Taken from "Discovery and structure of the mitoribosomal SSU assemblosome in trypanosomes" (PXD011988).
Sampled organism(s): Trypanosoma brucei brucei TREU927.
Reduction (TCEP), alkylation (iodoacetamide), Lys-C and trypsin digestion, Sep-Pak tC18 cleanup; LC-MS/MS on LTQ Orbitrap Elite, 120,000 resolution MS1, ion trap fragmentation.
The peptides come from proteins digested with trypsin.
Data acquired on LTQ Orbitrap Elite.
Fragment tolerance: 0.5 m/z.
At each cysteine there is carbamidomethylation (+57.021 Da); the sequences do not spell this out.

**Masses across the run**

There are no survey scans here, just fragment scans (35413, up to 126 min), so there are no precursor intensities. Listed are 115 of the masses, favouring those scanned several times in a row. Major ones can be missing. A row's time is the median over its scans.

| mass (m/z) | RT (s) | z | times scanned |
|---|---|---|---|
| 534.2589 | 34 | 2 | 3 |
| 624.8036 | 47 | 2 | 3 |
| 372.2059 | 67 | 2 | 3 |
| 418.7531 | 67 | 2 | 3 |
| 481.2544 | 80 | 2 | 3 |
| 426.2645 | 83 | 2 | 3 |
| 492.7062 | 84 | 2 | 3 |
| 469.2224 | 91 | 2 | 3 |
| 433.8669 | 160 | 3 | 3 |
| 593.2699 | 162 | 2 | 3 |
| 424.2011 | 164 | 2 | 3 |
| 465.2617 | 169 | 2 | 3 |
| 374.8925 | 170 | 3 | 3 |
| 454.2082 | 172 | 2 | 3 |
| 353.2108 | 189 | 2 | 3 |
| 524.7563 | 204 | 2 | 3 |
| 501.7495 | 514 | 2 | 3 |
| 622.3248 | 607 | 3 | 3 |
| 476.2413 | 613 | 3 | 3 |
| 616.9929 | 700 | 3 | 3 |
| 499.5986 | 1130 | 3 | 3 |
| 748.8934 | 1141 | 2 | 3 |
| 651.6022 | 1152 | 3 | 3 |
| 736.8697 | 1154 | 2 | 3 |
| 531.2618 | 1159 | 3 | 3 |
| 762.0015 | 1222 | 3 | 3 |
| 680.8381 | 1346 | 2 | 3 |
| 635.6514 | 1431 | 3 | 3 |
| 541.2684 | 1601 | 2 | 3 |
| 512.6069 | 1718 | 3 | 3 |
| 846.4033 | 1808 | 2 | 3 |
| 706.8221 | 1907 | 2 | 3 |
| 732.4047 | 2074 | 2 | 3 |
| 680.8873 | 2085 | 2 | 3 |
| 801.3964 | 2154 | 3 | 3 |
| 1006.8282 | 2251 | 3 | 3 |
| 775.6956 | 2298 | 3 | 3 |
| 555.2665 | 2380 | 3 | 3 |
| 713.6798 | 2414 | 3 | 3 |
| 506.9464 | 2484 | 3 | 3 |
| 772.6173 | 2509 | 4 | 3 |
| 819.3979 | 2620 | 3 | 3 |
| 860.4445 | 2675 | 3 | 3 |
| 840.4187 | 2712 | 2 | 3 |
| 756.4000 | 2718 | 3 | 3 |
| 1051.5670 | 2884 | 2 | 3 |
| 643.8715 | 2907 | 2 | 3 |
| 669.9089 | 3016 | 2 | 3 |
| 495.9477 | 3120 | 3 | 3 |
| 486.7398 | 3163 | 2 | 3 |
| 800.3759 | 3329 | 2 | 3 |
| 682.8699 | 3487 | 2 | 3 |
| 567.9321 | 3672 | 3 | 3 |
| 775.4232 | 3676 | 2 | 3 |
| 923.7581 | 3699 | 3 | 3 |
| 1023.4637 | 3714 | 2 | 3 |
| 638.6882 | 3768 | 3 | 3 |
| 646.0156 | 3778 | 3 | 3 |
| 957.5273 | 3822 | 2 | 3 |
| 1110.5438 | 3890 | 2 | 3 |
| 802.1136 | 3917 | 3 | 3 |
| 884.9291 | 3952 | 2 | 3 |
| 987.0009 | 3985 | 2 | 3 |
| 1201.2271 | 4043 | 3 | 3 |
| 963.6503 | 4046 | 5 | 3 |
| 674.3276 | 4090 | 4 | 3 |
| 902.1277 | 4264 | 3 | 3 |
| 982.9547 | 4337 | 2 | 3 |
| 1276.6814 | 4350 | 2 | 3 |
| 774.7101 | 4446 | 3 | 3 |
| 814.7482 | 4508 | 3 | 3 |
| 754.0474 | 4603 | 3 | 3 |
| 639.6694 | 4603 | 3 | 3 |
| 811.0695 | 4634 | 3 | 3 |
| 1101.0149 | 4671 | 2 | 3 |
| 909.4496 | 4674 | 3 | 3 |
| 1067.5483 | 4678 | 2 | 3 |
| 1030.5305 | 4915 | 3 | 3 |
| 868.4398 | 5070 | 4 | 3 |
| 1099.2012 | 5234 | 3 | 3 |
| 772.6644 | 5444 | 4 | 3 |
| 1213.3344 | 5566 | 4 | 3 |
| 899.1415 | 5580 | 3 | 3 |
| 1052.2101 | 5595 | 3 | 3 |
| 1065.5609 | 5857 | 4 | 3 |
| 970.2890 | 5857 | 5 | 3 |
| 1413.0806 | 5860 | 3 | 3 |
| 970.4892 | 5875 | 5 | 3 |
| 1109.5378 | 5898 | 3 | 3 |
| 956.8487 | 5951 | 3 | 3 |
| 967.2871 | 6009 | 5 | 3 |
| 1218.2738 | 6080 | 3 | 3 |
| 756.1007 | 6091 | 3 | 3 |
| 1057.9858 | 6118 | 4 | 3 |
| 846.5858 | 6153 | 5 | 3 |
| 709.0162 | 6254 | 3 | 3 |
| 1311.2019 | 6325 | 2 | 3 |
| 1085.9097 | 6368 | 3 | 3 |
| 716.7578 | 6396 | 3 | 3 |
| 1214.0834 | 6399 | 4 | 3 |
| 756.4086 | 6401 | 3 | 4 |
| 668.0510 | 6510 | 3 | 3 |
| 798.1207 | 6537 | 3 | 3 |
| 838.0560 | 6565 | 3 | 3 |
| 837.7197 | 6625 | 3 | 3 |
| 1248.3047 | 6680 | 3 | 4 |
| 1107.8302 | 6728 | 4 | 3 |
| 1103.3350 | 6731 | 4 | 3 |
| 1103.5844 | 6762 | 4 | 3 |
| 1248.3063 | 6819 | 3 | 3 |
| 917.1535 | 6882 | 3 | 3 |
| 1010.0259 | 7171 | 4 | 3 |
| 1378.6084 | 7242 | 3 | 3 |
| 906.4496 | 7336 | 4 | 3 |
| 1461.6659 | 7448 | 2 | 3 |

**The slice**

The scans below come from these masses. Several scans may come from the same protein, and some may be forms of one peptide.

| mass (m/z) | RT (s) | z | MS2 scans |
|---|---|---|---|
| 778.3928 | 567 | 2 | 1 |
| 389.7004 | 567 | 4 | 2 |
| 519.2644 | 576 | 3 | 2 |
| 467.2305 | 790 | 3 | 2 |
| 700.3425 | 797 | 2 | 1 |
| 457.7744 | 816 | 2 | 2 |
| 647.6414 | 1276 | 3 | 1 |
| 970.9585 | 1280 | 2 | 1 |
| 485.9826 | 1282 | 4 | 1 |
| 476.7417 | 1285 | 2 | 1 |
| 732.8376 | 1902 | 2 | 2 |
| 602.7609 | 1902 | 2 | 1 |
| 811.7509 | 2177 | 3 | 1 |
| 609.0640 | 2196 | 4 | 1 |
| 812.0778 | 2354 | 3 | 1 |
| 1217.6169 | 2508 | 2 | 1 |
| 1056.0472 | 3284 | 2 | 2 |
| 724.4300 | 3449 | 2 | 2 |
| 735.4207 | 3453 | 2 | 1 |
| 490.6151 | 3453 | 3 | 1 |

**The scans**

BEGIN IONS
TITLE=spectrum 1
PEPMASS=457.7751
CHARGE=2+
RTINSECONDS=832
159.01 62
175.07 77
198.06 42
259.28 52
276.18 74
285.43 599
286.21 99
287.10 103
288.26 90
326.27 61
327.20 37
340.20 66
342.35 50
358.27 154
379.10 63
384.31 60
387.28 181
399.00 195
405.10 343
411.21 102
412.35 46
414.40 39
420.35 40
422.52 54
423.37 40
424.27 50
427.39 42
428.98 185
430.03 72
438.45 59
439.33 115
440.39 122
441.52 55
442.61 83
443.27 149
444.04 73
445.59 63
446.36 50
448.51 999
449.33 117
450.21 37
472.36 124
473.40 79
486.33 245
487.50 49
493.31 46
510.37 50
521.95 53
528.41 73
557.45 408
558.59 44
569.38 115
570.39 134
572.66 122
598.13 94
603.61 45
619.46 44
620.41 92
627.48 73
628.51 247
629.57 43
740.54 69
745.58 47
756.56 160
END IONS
Rank 1: ASGAAAVVLR
Probability: 0.99
Next best: none
Matched peaks: y2 (288.26), y3 (387.28), y4 (486.33), y5 (557.45), y6 (628.51), y8 (756.56), b4 (287.10), b5 (358.27), b7 (528.41), b8 (627.48), b9 (740.54), b3-H2O (198.06), b5-H2O (340.20), b6-H2O (411.21), b7-H2O (510.37), a4 (259.28), precursor-H2O++ (448.51), y4 13C (487.50), y5 13C (558.59), y6 13C (629.57)

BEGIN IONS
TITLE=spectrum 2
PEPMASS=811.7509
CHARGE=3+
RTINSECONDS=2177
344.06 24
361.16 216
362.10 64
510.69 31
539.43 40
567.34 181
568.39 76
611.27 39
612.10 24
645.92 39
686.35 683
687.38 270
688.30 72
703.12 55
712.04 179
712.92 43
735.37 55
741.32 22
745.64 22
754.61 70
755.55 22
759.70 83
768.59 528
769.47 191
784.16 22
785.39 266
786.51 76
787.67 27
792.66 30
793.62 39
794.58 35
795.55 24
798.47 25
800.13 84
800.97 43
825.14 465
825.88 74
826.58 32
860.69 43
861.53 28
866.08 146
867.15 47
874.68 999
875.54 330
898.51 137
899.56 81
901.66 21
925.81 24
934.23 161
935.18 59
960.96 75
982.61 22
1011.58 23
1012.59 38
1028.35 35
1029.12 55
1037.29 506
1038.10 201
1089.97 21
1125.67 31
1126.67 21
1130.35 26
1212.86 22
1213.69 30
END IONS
Rank 1: RVSSHPAGGGNGGSSNLLVPLDWR
Probability: 0.99
Next best: none
Matched peaks: y2 (361.16), y5 (686.35), y6 (785.39), y7 (898.51), y8 (1011.58), y9 (1125.67), y19++ (934.23), b5 (567.34), b7 (735.37), b14++ (611.27), b16++ (712.04), b17++ (768.59), b18++ (825.14), b19++ (874.68), b22++ (1037.29), y2 13C (362.10), b5 13C (568.39), y5 13C (687.38), y6 13C (786.51), y7 13C (899.56), y9 13C (1126.67)

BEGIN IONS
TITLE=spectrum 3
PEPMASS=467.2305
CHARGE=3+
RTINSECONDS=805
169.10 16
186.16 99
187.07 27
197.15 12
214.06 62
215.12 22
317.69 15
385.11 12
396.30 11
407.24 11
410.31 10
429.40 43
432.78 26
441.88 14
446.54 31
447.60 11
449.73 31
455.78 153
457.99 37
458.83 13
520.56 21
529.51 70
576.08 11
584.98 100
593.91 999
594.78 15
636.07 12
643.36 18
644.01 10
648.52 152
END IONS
Rank 1: NVEEYMPHRPK
Probability: 0.90
Next best: none
Matched peaks: y8++ (529.51), y9++ (593.91), y10+++ (429.40), b2 (214.06), y7-H2O++ (455.78), y9-H2O++ (584.98), a2 (186.16)

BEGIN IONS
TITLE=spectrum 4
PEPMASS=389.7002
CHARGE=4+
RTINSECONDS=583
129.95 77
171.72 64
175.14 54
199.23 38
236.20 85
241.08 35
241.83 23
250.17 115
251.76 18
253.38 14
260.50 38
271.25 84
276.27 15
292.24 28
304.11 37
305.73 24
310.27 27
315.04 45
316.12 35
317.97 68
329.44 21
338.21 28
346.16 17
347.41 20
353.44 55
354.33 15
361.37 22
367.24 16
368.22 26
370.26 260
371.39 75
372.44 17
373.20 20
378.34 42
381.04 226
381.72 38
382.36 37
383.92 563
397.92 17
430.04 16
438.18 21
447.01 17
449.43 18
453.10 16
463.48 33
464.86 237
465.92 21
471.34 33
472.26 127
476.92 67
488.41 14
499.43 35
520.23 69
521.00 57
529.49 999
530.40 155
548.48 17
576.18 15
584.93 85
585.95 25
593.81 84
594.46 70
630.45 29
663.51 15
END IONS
Against scan 3, this peptide measures about 156.10 Da heavier. The peaks in common include that scan's y8++ and y9++. Shifted by that mass: scan 3's b2 to 370.26 (b3 here).
Rank 1: RNVEEYMPHRPK
Probability: 0.95
Next best: none
Matched peaks: y7++ (464.86), y8++ (529.49), y9++ (593.81), b2 (271.25), b3 (370.26), b4++ (250.17), y9-H2O++ (584.93), b3 13C (371.39)

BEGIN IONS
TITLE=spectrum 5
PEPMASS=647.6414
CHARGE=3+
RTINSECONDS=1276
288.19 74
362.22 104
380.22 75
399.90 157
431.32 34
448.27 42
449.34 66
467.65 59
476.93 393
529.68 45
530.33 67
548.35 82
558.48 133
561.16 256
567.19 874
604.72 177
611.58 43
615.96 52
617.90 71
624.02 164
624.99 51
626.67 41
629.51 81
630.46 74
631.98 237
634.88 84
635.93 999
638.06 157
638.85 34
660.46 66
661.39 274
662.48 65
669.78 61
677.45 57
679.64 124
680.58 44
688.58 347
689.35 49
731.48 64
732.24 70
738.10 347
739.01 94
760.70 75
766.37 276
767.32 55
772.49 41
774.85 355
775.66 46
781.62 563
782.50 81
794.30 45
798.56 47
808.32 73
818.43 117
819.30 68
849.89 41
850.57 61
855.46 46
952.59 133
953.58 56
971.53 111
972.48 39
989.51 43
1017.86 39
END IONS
Rank 1: ELHSVEMYPGHGGVICR
Probability: 0.99
Next best: none
Matched peaks: y3 (448.27), y6 (661.39), y7 (798.56), y7++ (399.90), y8 (855.46), y9 (952.59), y9++ (476.93), y10++ (558.48), y11++ (624.02), y12++ (688.58), y13++ (738.10), y14++ (781.62), y15+++ (567.19), b3 (380.22), b8 (989.51), y3-NH3 (431.32), b3-H2O (362.22), b4-H2O (449.34), b5-H2O (548.35), b6-H2O (677.45), b8-H2O (971.53), b11-H2O++ (631.98), y16+++ or y5 (604.72), y6 13C (662.48), y9 13C (953.58), b8-H2O 13C (972.48)

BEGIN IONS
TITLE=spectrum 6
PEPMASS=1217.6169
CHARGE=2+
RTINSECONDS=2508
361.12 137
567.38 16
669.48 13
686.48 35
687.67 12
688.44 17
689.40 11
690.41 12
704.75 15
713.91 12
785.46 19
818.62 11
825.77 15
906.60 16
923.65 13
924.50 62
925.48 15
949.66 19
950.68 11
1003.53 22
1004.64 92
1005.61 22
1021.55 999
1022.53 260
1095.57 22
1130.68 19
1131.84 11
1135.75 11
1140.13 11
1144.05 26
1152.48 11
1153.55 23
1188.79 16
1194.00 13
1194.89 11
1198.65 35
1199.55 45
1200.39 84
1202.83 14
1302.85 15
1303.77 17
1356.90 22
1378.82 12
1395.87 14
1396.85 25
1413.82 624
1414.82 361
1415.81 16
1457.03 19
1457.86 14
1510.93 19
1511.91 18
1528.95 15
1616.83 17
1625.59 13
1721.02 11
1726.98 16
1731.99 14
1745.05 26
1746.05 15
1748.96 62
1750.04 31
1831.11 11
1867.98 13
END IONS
Against scan 2, this peptide measures about 0.99 Da heavier. Recurring here: scan 2's y2, y5 and y6.
Rank 1: RVSSHPAGGGN[+0.9840]GGSSNLLVPLDWR
Probability: 0.90
Next best: none
Matched peaks: y2 (361.12), y5 (686.48), y6 (785.46), y12 (1356.90), y13 (1413.82), b11 (1021.55), b19 (1748.96), y13-NH3 (1396.85), b11-H2O (1003.53), b11-NH3 (1004.64), y5 13C (687.67), b11-NH3 13C (1005.61), b11 13C (1022.53), y13 13C (1414.82), b19 13C (1750.04)

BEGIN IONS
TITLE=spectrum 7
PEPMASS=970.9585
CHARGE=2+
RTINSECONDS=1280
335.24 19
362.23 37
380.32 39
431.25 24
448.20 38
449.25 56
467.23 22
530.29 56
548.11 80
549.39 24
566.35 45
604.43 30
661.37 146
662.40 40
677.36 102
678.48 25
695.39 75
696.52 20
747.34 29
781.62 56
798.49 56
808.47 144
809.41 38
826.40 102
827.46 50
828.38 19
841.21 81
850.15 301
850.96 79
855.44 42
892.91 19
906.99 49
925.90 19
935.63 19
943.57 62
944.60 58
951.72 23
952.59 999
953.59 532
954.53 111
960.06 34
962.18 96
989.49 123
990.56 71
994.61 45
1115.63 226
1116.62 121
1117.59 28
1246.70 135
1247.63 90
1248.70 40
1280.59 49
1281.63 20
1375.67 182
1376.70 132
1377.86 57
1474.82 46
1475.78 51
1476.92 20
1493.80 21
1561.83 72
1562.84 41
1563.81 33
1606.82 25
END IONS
The same neutral mass as scan 5, in a different charge state and at about the same time. Shared peaks include scan 5's b3, b8, y3, y6, y8 and y9.
Rank 1: ELHSVEMYPGHGGVICR
Probability: 0.99
Next best: none
Matched peaks: y2 (335.24), y3 (448.20), y5 (604.43), y6 (661.37), y8 (855.44), y9 (952.59), y10 (1115.63), y11 (1246.70), y12 (1375.67), y13 (1474.82), y14 (1561.83), y15++ (850.15), b3 (380.32), b4 (467.23), b5 (566.35), b6 (695.39), b7 (826.40), b8 (989.49), b11 (1280.59), b14 (1493.80), b15 (1606.82), y3-NH3 (431.25), y4-NH3 (530.29), y15-H2O++ (841.21), b3-H2O (362.23), b4-H2O (449.25), b6-H2O (677.36), b7-H2O (808.47), b14-H2O (1475.78), precursor-H2O++ (962.18), y6 13C (662.40), b6-H2O 13C (678.48), b6 13C (696.52), b7 13C (827.46), y9 13C (953.59), b8 13C (990.56), y10 13C (1116.62), y11 13C (1247.63), b11 13C (1281.63), b14-H2O 13C (1476.92), y14 13C (1562.84)

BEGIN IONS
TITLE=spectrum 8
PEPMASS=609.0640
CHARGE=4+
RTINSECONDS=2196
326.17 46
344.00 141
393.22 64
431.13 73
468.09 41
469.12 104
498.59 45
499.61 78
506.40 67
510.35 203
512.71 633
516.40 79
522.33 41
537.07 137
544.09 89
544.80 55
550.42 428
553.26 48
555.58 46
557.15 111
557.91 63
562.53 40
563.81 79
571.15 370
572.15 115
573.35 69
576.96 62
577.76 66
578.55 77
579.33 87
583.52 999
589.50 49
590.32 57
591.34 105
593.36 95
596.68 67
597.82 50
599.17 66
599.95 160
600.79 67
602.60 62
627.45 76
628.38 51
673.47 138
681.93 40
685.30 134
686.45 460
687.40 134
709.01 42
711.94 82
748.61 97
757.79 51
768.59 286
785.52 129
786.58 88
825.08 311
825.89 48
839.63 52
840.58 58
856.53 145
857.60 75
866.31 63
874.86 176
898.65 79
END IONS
Same neutral mass as scan 2, in a different charge state and at about the same time. The peaks in common include scan 2's b16++, b17++, b18++, b19++, y5, y6 and y7.
Rank 1: RVSSHPAGGGNGGSSNLLVPLDWR
Probability: 0.90
Next best: none
Matched peaks: y5 (686.45), y6 (785.52), y7 (898.65), b16++ (711.94), b17++ (768.59), b17+++ (512.71), b18++ (825.08), b19++ (874.86), b19+++ (583.52), b18+++ or b5-NH3 (550.42), y5 13C (687.40)

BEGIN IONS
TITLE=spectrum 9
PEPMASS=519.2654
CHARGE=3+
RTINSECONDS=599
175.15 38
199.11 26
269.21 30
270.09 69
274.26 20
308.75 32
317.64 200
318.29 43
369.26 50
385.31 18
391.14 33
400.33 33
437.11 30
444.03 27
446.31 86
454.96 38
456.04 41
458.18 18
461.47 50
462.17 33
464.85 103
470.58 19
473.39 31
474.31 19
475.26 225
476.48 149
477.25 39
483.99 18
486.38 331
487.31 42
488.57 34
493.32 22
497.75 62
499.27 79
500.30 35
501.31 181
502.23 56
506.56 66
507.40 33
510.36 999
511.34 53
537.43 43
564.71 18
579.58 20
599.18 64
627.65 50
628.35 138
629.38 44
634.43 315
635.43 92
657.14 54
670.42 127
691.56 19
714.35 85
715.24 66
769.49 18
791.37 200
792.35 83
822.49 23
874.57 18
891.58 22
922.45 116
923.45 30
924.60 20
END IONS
Rank 1: RNVEEYMPHRPK
Probability: 0.99
Next best: none
Matched peaks: y3 (400.33), y4 (537.43), y4++ (269.21), y5 (634.43), y5++ (317.64), y7++ (464.85), b4 (499.27), b5 (628.35), b6 (791.37), b7 (922.45), b8++ (510.36), b8-H2O++ (501.31), b4 13C (500.30), b5 13C (629.38), y5 13C (635.43), b6 13C (792.35), b7 13C (923.45)

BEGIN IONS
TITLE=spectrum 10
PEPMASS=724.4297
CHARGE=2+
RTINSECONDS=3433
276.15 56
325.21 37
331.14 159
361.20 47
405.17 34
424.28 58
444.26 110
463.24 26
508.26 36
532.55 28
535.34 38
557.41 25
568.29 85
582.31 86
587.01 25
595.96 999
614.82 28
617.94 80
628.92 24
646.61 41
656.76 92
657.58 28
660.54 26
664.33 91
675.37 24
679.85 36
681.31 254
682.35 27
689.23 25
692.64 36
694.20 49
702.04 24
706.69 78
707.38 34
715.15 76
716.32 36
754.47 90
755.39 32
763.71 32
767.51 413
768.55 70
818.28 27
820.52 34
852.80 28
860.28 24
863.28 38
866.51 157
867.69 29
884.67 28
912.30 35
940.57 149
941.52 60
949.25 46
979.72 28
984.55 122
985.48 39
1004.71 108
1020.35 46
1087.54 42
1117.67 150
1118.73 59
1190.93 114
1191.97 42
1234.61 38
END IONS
Rank 1: GAEPNLVPLLLPSK
Probability: 0.99
Next best: none
Matched peaks: y3 (331.14), y4 (444.26), y5 (557.41), y7 (767.51), y8 (866.51), y9 (979.72), y11 (1190.93), y11++ (595.96), y12++ (660.54), b6 (582.31), b7 (681.31), b10 (1004.71), b11 (1117.67), b7-NH3 (664.33), b7 13C (682.35), y7 13C (768.55), y8 13C (867.69), b11 13C (1118.73), y11 13C (1191.97)

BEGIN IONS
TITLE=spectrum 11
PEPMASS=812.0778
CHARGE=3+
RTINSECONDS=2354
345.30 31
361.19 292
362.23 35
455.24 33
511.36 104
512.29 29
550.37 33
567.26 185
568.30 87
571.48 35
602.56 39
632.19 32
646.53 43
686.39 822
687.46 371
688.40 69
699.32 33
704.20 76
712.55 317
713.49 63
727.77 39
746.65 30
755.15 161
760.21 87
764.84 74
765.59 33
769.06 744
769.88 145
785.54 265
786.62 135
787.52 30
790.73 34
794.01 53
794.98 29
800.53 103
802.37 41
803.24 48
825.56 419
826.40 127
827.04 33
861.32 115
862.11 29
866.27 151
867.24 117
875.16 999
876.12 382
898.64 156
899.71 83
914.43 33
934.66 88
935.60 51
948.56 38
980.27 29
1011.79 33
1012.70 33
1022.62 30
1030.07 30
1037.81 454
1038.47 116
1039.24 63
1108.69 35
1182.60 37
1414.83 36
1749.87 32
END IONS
The same neutral mass as scan 6, in a different charge state, but 3 min earlier. Recurring here: scan 6's y2, y5 and y6.
Rank 1: RVSSHPAGGGN[+0.9840]GGSSNLLVPLDWR
Probability: 0.80
Next best: none
Matched peaks: y2 (361.19), y5 (686.39), y6 (785.54), y7 (898.64), y8 (1011.79), y14++ (764.84), y19++ (934.66), b5 (567.26), b11++ (511.36), b16++ (712.55), b17++ (769.06), b18++ (825.56), b19++ (875.16), b21++ (980.27), b22++ (1037.81), y9-NH3 (1108.69), b5-NH3 (550.37), b20-H2O++ (914.43), y23+++ or b17-H2O++ (760.21), y2 13C (362.23), y5 13C (687.46), y6 13C (786.62), y7 13C (899.71)

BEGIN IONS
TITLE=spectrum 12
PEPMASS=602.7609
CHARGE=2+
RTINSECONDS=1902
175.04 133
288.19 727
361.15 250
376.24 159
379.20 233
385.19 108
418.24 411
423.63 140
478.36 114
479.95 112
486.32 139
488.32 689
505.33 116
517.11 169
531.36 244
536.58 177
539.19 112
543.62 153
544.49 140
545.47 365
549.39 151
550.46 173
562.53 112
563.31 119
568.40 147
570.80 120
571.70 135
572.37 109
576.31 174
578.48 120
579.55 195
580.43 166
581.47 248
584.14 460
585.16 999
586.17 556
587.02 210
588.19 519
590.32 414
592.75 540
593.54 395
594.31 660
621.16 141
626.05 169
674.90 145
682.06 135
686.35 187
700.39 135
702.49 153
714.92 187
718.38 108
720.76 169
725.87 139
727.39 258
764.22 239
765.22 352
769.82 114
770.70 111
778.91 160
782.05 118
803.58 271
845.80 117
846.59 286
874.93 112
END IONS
Rank 1: DNECHAVFGR
Probability: 0.99
Next best: none
Matched peaks: y1 (175.04), y3 (379.20), y4 (478.36), y5 (549.39), y6 (686.35), y7 (846.59), y8++ (488.32), y9++ (545.47), b6 (727.39)

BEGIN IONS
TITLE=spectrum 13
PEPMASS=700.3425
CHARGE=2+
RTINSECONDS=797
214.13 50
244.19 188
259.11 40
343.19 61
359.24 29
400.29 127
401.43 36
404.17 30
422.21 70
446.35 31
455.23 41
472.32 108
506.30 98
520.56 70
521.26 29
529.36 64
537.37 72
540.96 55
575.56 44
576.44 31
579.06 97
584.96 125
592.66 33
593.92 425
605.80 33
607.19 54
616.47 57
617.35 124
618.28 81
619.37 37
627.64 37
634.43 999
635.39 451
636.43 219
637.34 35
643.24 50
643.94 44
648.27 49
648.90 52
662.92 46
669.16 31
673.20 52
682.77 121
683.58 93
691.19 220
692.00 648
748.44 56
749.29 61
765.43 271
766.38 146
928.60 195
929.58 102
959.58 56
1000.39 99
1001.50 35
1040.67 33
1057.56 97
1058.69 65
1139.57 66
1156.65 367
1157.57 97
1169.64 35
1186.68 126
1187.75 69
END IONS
The same neutral mass as scan 3, at another charge and at about the same time. The peaks in common include that scan's b2, y8++ and y9++.
Rank 1: NVEEYMPHRPK
Probability: 0.99
Next best: none
Matched peaks: y2 (244.19), y3 (400.29), y4 (537.37), y5 (634.43), y6 (765.43), y7 (928.60), y8 (1057.56), y8++ (529.36), y9 (1186.68), y9++ (593.92), b2 (214.13), b3 (343.19), b4 (472.32), b8 (1000.39), b9 (1156.65), b9++ (579.06), y5-H2O (616.47), y8-NH3 (1040.67), y9-NH3 (1169.64), y9-H2O++ (584.96), b4-NH3 (455.23), b6-NH3 (749.29), b9-NH3 (1139.57), b5-H2O or y5-NH3 (617.35), precursor-H2O++ (691.19), y3 13C (401.43), y7 13C (929.58), b8 13C (1001.50), y8 13C (1058.69), b9 13C (1157.57), y9 13C (1187.75)

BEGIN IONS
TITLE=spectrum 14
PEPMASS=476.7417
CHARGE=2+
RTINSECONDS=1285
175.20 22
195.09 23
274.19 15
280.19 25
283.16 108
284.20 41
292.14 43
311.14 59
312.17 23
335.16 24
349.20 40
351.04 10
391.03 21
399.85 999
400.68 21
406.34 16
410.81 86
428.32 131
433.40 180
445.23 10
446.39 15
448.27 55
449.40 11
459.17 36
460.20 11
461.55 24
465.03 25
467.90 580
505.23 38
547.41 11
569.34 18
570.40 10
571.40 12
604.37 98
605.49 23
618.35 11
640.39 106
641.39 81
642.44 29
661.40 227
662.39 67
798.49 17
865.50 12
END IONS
Against scan 5, the neutral mass is about 988.43 Da lighter. Recurring here: that scan's y3, y6 and y7++.
Rank 1: PGHGGVICR
Probability: 0.99
Next best: none
Matched peaks: y1 (175.20), y2 (335.16), y3 (448.27), y5 (604.37), y6 (661.40), y7++ (399.85), y8++ (428.32), b3 (292.14), b4 (349.20), b6 (505.23), b7 (618.35), precursor-H2O++ (467.90), y3 13C (449.40), y5 13C (605.49), y6 13C (662.39)

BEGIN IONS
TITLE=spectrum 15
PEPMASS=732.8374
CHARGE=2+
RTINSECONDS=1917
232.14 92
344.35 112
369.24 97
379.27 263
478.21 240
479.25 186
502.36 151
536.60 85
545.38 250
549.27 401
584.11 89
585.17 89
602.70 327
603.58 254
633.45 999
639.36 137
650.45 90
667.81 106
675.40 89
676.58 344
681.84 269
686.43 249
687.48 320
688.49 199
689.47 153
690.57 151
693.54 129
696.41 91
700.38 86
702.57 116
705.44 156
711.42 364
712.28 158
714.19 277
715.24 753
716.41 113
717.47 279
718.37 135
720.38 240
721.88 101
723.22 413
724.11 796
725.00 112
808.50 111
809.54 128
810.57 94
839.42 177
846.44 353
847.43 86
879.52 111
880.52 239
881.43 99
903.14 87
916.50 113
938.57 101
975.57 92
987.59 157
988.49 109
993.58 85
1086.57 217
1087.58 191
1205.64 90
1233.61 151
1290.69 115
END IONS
Against scan 12, the neutral mass is about 260.15 Da heavier. Shared peaks include scan 12's y3, y4, y5, y6, y7 and y9++.
Rank 1: LFDNECHAVFGR
Probability: 0.99
Next best: none
Matched peaks: y2 (232.14), y3 (379.27), y4 (478.21), y5 (549.27), y6 (686.43), y7 (846.44), y8 (975.57), y9++ (545.38), y10++ (602.70), y11++ (676.58), b7 (916.50), b9 (1086.57), b10 (1233.61), b11 (1290.69), precursor-H2O++ (724.11), y7 13C (847.43)

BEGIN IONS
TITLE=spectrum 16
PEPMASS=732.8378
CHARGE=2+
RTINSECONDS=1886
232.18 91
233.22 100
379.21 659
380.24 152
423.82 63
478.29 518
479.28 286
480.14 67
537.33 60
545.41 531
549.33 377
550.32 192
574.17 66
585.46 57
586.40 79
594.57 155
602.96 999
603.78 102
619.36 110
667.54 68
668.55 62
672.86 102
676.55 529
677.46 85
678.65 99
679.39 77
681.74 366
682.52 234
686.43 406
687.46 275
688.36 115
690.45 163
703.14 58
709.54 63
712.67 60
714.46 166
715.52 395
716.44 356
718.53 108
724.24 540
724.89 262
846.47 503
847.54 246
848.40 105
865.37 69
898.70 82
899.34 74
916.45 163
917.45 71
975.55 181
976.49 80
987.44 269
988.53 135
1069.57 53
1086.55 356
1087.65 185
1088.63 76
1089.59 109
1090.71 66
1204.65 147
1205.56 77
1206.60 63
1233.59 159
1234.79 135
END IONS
Same precursor as scan 15. Shared peaks include scan 15's y4, y5, y6, y7, y8, y9++, y10++ and y11++.
Rank 1: LFDNECHAVFGR
Probability: 0.99
Next best: none
Matched peaks: y2 (232.18), y3 (379.21), y4 (478.29), y5 (549.33), y6 (686.43), y7 (846.47), y7++ (423.82), y8 (975.55), y9 (1089.59), y9++ (545.41), y10 (1204.65), y10++ (602.96), y11++ (676.55), b5 (619.36), b7 (916.45), b8 (987.44), b9 (1086.55), b10 (1233.59), y11-H2O++ (667.54), b7-NH3 (899.34), b9-NH3 (1069.57), a2 (233.22), precursor-H2O++ (724.24), y3 13C (380.24), y7 13C (847.54), b7 13C (917.45), y8 13C (976.49), b8 13C (988.53), b9 13C (1087.65), y9 13C (1090.71)

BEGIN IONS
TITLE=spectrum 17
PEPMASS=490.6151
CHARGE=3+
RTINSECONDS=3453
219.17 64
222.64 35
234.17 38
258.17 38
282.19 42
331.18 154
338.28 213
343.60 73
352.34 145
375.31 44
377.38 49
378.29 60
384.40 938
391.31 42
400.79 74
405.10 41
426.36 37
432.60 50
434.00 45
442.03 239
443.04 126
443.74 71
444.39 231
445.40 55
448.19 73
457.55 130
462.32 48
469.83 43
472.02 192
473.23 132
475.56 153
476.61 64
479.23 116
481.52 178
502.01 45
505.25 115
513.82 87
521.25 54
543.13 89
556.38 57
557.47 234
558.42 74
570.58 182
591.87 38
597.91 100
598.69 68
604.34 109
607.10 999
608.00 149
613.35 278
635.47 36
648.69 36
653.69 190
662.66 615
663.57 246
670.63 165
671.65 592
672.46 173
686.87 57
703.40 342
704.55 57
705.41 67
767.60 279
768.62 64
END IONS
Rank 1: none found

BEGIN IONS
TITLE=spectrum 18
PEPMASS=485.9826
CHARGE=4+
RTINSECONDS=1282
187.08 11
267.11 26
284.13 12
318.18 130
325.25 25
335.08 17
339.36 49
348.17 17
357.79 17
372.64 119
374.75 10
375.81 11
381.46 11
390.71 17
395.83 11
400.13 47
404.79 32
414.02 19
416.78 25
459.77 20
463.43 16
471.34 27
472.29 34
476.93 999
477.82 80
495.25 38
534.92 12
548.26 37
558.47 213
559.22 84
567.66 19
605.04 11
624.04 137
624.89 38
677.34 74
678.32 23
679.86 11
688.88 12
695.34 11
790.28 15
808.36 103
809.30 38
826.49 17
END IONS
Same neutral mass as scan 5, at another charge and at about the same time. The peaks in common include that scan's y9++, y10++ and y11++.
Rank 1: ELHSVEMYPGHGGVICR
Probability: 0.90
Next best: none
Matched peaks: y9++ (476.93), y10++ (558.47), y10+++ (372.64), y11++ (624.04), b8++ (495.25), b5-H2O (548.26), b6-H2O (677.34), b7-H2O (808.36), y2-NH3 or y9+++ (318.18), b6-H2O 13C (678.32), b7-H2O 13C (809.30)

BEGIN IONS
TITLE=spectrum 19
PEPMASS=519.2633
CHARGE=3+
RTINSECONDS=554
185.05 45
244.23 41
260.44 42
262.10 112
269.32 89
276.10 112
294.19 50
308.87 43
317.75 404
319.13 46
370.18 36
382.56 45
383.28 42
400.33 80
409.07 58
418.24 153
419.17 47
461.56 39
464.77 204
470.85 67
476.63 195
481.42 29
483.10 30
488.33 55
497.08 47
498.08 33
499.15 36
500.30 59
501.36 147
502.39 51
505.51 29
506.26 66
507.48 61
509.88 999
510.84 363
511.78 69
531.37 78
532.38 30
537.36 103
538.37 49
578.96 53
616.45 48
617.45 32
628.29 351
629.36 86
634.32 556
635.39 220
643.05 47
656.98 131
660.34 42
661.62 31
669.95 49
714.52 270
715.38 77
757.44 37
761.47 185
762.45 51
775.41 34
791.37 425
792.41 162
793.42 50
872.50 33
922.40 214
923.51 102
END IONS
The same precursor as scan 9. Recurring here: scan 9's b6, b7, y3, y4, y4++, y5, y5++ and y7++.
Rank 1: RNVEEYMPHRPK
Probability: 0.99
Next best: none
Matched peaks: y2 (244.23), y3 (400.33), y4 (537.36), y4++ (269.32), y5 (634.32), y5++ (317.75), y7++ (464.77), b3 (370.18), b5 (628.29), b6 (791.37), b7 (922.40), b9++ (578.96), b10++ (656.98), b8-H2O++ (501.36), y4 13C (538.37), b5 13C (629.36), y5 13C (635.39), b6 13C (792.41), b7 13C (923.51)

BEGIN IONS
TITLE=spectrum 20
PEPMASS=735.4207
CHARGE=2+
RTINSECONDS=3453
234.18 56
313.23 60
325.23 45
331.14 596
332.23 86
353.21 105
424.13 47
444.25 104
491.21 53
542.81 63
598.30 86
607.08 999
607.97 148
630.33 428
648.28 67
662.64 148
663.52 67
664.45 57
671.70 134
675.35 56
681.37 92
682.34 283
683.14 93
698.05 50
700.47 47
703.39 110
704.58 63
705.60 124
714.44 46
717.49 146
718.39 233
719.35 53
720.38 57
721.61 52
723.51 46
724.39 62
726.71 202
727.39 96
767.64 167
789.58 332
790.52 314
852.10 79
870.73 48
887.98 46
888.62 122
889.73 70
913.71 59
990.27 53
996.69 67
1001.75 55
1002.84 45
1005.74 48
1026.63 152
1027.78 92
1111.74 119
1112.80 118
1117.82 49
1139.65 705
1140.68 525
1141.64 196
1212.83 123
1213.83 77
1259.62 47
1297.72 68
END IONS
Rank 1: no reliable match

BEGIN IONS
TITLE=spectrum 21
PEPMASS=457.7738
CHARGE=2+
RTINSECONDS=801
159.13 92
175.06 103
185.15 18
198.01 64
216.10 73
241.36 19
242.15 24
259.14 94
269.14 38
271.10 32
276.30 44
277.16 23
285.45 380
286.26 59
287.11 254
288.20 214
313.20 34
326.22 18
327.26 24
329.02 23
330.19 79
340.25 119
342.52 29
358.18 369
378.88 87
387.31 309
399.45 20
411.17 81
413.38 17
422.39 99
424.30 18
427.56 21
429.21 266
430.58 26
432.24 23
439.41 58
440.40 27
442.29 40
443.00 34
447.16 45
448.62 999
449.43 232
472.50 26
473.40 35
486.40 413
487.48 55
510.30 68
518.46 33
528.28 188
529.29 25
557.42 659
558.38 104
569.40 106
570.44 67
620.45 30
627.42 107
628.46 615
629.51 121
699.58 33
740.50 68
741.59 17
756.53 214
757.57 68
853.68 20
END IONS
Same precursor as scan 1. Recurring here: scan 1's b8, b9, y2, y3, y4, y5, y6 and y8.
Rank 1: ASGAAAVVLR
Probability: 0.99
Next best: none
Matched peaks: y1 (175.06), y2 (288.20), y3 (387.31), y4 (486.40), y5 (557.42), y6 (628.46), y7 (699.58), y8 (756.53), y8++ (378.88), y9++ (422.39), b2 (159.13), b3 (216.10), b4 (287.11), b5 (358.18), b6 (429.21), b7 (528.28), b8 (627.42), b9 (740.50), b4-H2O (269.14), b5-H2O (340.25), b6-H2O (411.17), b7-H2O (510.30), a4 (259.14), a5 (330.19), precursor-H2O++ (448.62), y4 13C (487.48), b7 13C (529.29), y5 13C (558.38), y6 13C (629.51), b9 13C (741.59), y8 13C (757.57)

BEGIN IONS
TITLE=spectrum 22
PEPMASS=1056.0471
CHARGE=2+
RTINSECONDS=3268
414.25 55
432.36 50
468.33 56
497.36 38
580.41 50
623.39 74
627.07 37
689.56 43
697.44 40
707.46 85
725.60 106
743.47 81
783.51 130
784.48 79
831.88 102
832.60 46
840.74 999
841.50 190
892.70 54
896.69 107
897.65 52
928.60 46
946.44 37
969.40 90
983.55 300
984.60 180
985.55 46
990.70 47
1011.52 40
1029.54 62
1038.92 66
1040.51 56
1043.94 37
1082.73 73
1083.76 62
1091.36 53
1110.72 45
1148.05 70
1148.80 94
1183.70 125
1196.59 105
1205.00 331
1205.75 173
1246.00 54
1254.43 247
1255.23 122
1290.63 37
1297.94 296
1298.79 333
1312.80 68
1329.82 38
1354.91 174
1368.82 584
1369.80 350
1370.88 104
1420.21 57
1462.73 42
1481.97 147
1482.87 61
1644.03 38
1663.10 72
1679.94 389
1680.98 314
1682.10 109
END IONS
Rank 1: SSSGLPTIGQTVSLSEVTYGK
Probability: 0.99
Next best: none
Matched peaks: y4 (468.33), y7 (783.51), y8 (896.69), y9 (983.55), y10 (1082.73), y11 (1183.70), y13 (1368.82), y14 (1481.97), y16 (1679.94), y16++ (840.74), y19++ (969.40), b5 (432.36), b8 (743.47), b10 (928.60), b11 (1029.54), b17 (1644.03), b5-H2O (414.25), b8-H2O (725.60), b11-H2O (1011.52), b12-H2O (1110.72), y7 13C (784.48), y8 13C (897.65), y9 13C (984.60), y10 13C (1083.76), y13 13C (1369.80), y14 13C (1482.87), y16 13C (1680.98)

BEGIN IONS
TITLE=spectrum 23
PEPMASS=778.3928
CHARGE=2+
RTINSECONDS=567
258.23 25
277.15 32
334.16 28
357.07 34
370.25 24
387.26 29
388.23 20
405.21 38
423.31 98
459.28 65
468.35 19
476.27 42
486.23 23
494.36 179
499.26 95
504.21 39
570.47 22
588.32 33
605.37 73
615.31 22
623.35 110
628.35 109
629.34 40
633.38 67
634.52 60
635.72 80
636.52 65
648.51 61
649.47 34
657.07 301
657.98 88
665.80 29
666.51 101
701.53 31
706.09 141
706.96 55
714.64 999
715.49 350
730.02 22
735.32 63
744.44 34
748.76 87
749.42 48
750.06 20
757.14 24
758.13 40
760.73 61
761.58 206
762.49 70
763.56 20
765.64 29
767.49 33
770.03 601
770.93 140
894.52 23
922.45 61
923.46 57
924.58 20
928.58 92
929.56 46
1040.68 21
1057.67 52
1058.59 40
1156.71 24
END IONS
Same neutral mass as scan 19, in a different charge state and at about the same time. The peaks in common include scan 19's b3, b5, b7 and b10++.
Rank 1: RNVEEYMPHRPK
Probability: 0.99
Next best: none
Matched peaks: y7 (928.58), y8 (1057.67), b3 (370.25), b4 (499.26), b5 (628.35), b7 (922.45), b9 (1156.71), b10++ (657.07), b5 13C (629.34), y7 13C (929.56), y8 13C (1058.59)

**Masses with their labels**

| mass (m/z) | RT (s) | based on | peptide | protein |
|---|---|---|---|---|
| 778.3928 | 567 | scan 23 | RNVEEYMPHRPK | Tb05.27M3.500 |
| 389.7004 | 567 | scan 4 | RNVEEYMPHRPK | Tb05.27M3.500 |
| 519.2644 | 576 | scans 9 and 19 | RNVEEYMPHRPK | Tb05.27M3.500 |
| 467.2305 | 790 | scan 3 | NVEEYMPHRPK | Tb05.27M3.500 |
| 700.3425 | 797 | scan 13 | NVEEYMPHRPK | Tb05.27M3.500 |
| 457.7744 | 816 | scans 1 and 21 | ASGAAAVVLR | Tb05.27M3.500 |
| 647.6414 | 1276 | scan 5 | ELHSVEMYPGHGGVICR | Tb05.27M3.500 |
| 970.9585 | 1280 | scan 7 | ELHSVEMYPGHGGVICR | Tb05.27M3.500 |
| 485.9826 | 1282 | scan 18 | ELHSVEMYPGHGGVICR | Tb05.27M3.500 |
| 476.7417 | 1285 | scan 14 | PGHGGVICR | Tb05.27M3.500 |
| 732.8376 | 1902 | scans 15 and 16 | LFDNECHAVFGR | Tb05.27M3.500 |
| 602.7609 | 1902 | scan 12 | DNECHAVFGR | Tb05.27M3.500 |
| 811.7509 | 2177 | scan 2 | RVSSHPAGGGNGGSSNLLVPLDWR | Tb05.27M3.500 |
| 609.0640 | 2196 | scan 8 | RVSSHPAGGGNGGSSNLLVPLDWR | Tb05.27M3.500 |
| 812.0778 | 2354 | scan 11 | RVSSHPAGGGN[+0.9840]GGSSNLLVPLDWR (uncertain) | Tb05.27M3.500, if the peptide is right |
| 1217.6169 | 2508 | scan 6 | RVSSHPAGGGN[+0.9840]GGSSNLLVPLDWR | Tb05.27M3.500 |
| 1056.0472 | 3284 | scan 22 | SSSGLPTIGQTVSLSEVTYGK | Tb05.27M3.500 |
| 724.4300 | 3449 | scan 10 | GAEPNLVPLLLPSK | Tb05.27M3.500 |
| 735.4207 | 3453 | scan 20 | unknown | - |
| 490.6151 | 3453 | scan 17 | unknown | - |

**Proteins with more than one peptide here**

- Scans 1, 2, 3, 4, 5, 6, 7, 8, 9, 10, 12, 13, 14, 15, 16, 18, 19, 21, 22 and 23: 10 peptides of 50S ribosomal protein L2, putative (Tb05.27M3.500, Q57Z57). These scans cover residues 232-293, 297-308, 323-334 and 341-364 of its 411 residues. Scan 11 may belong here too.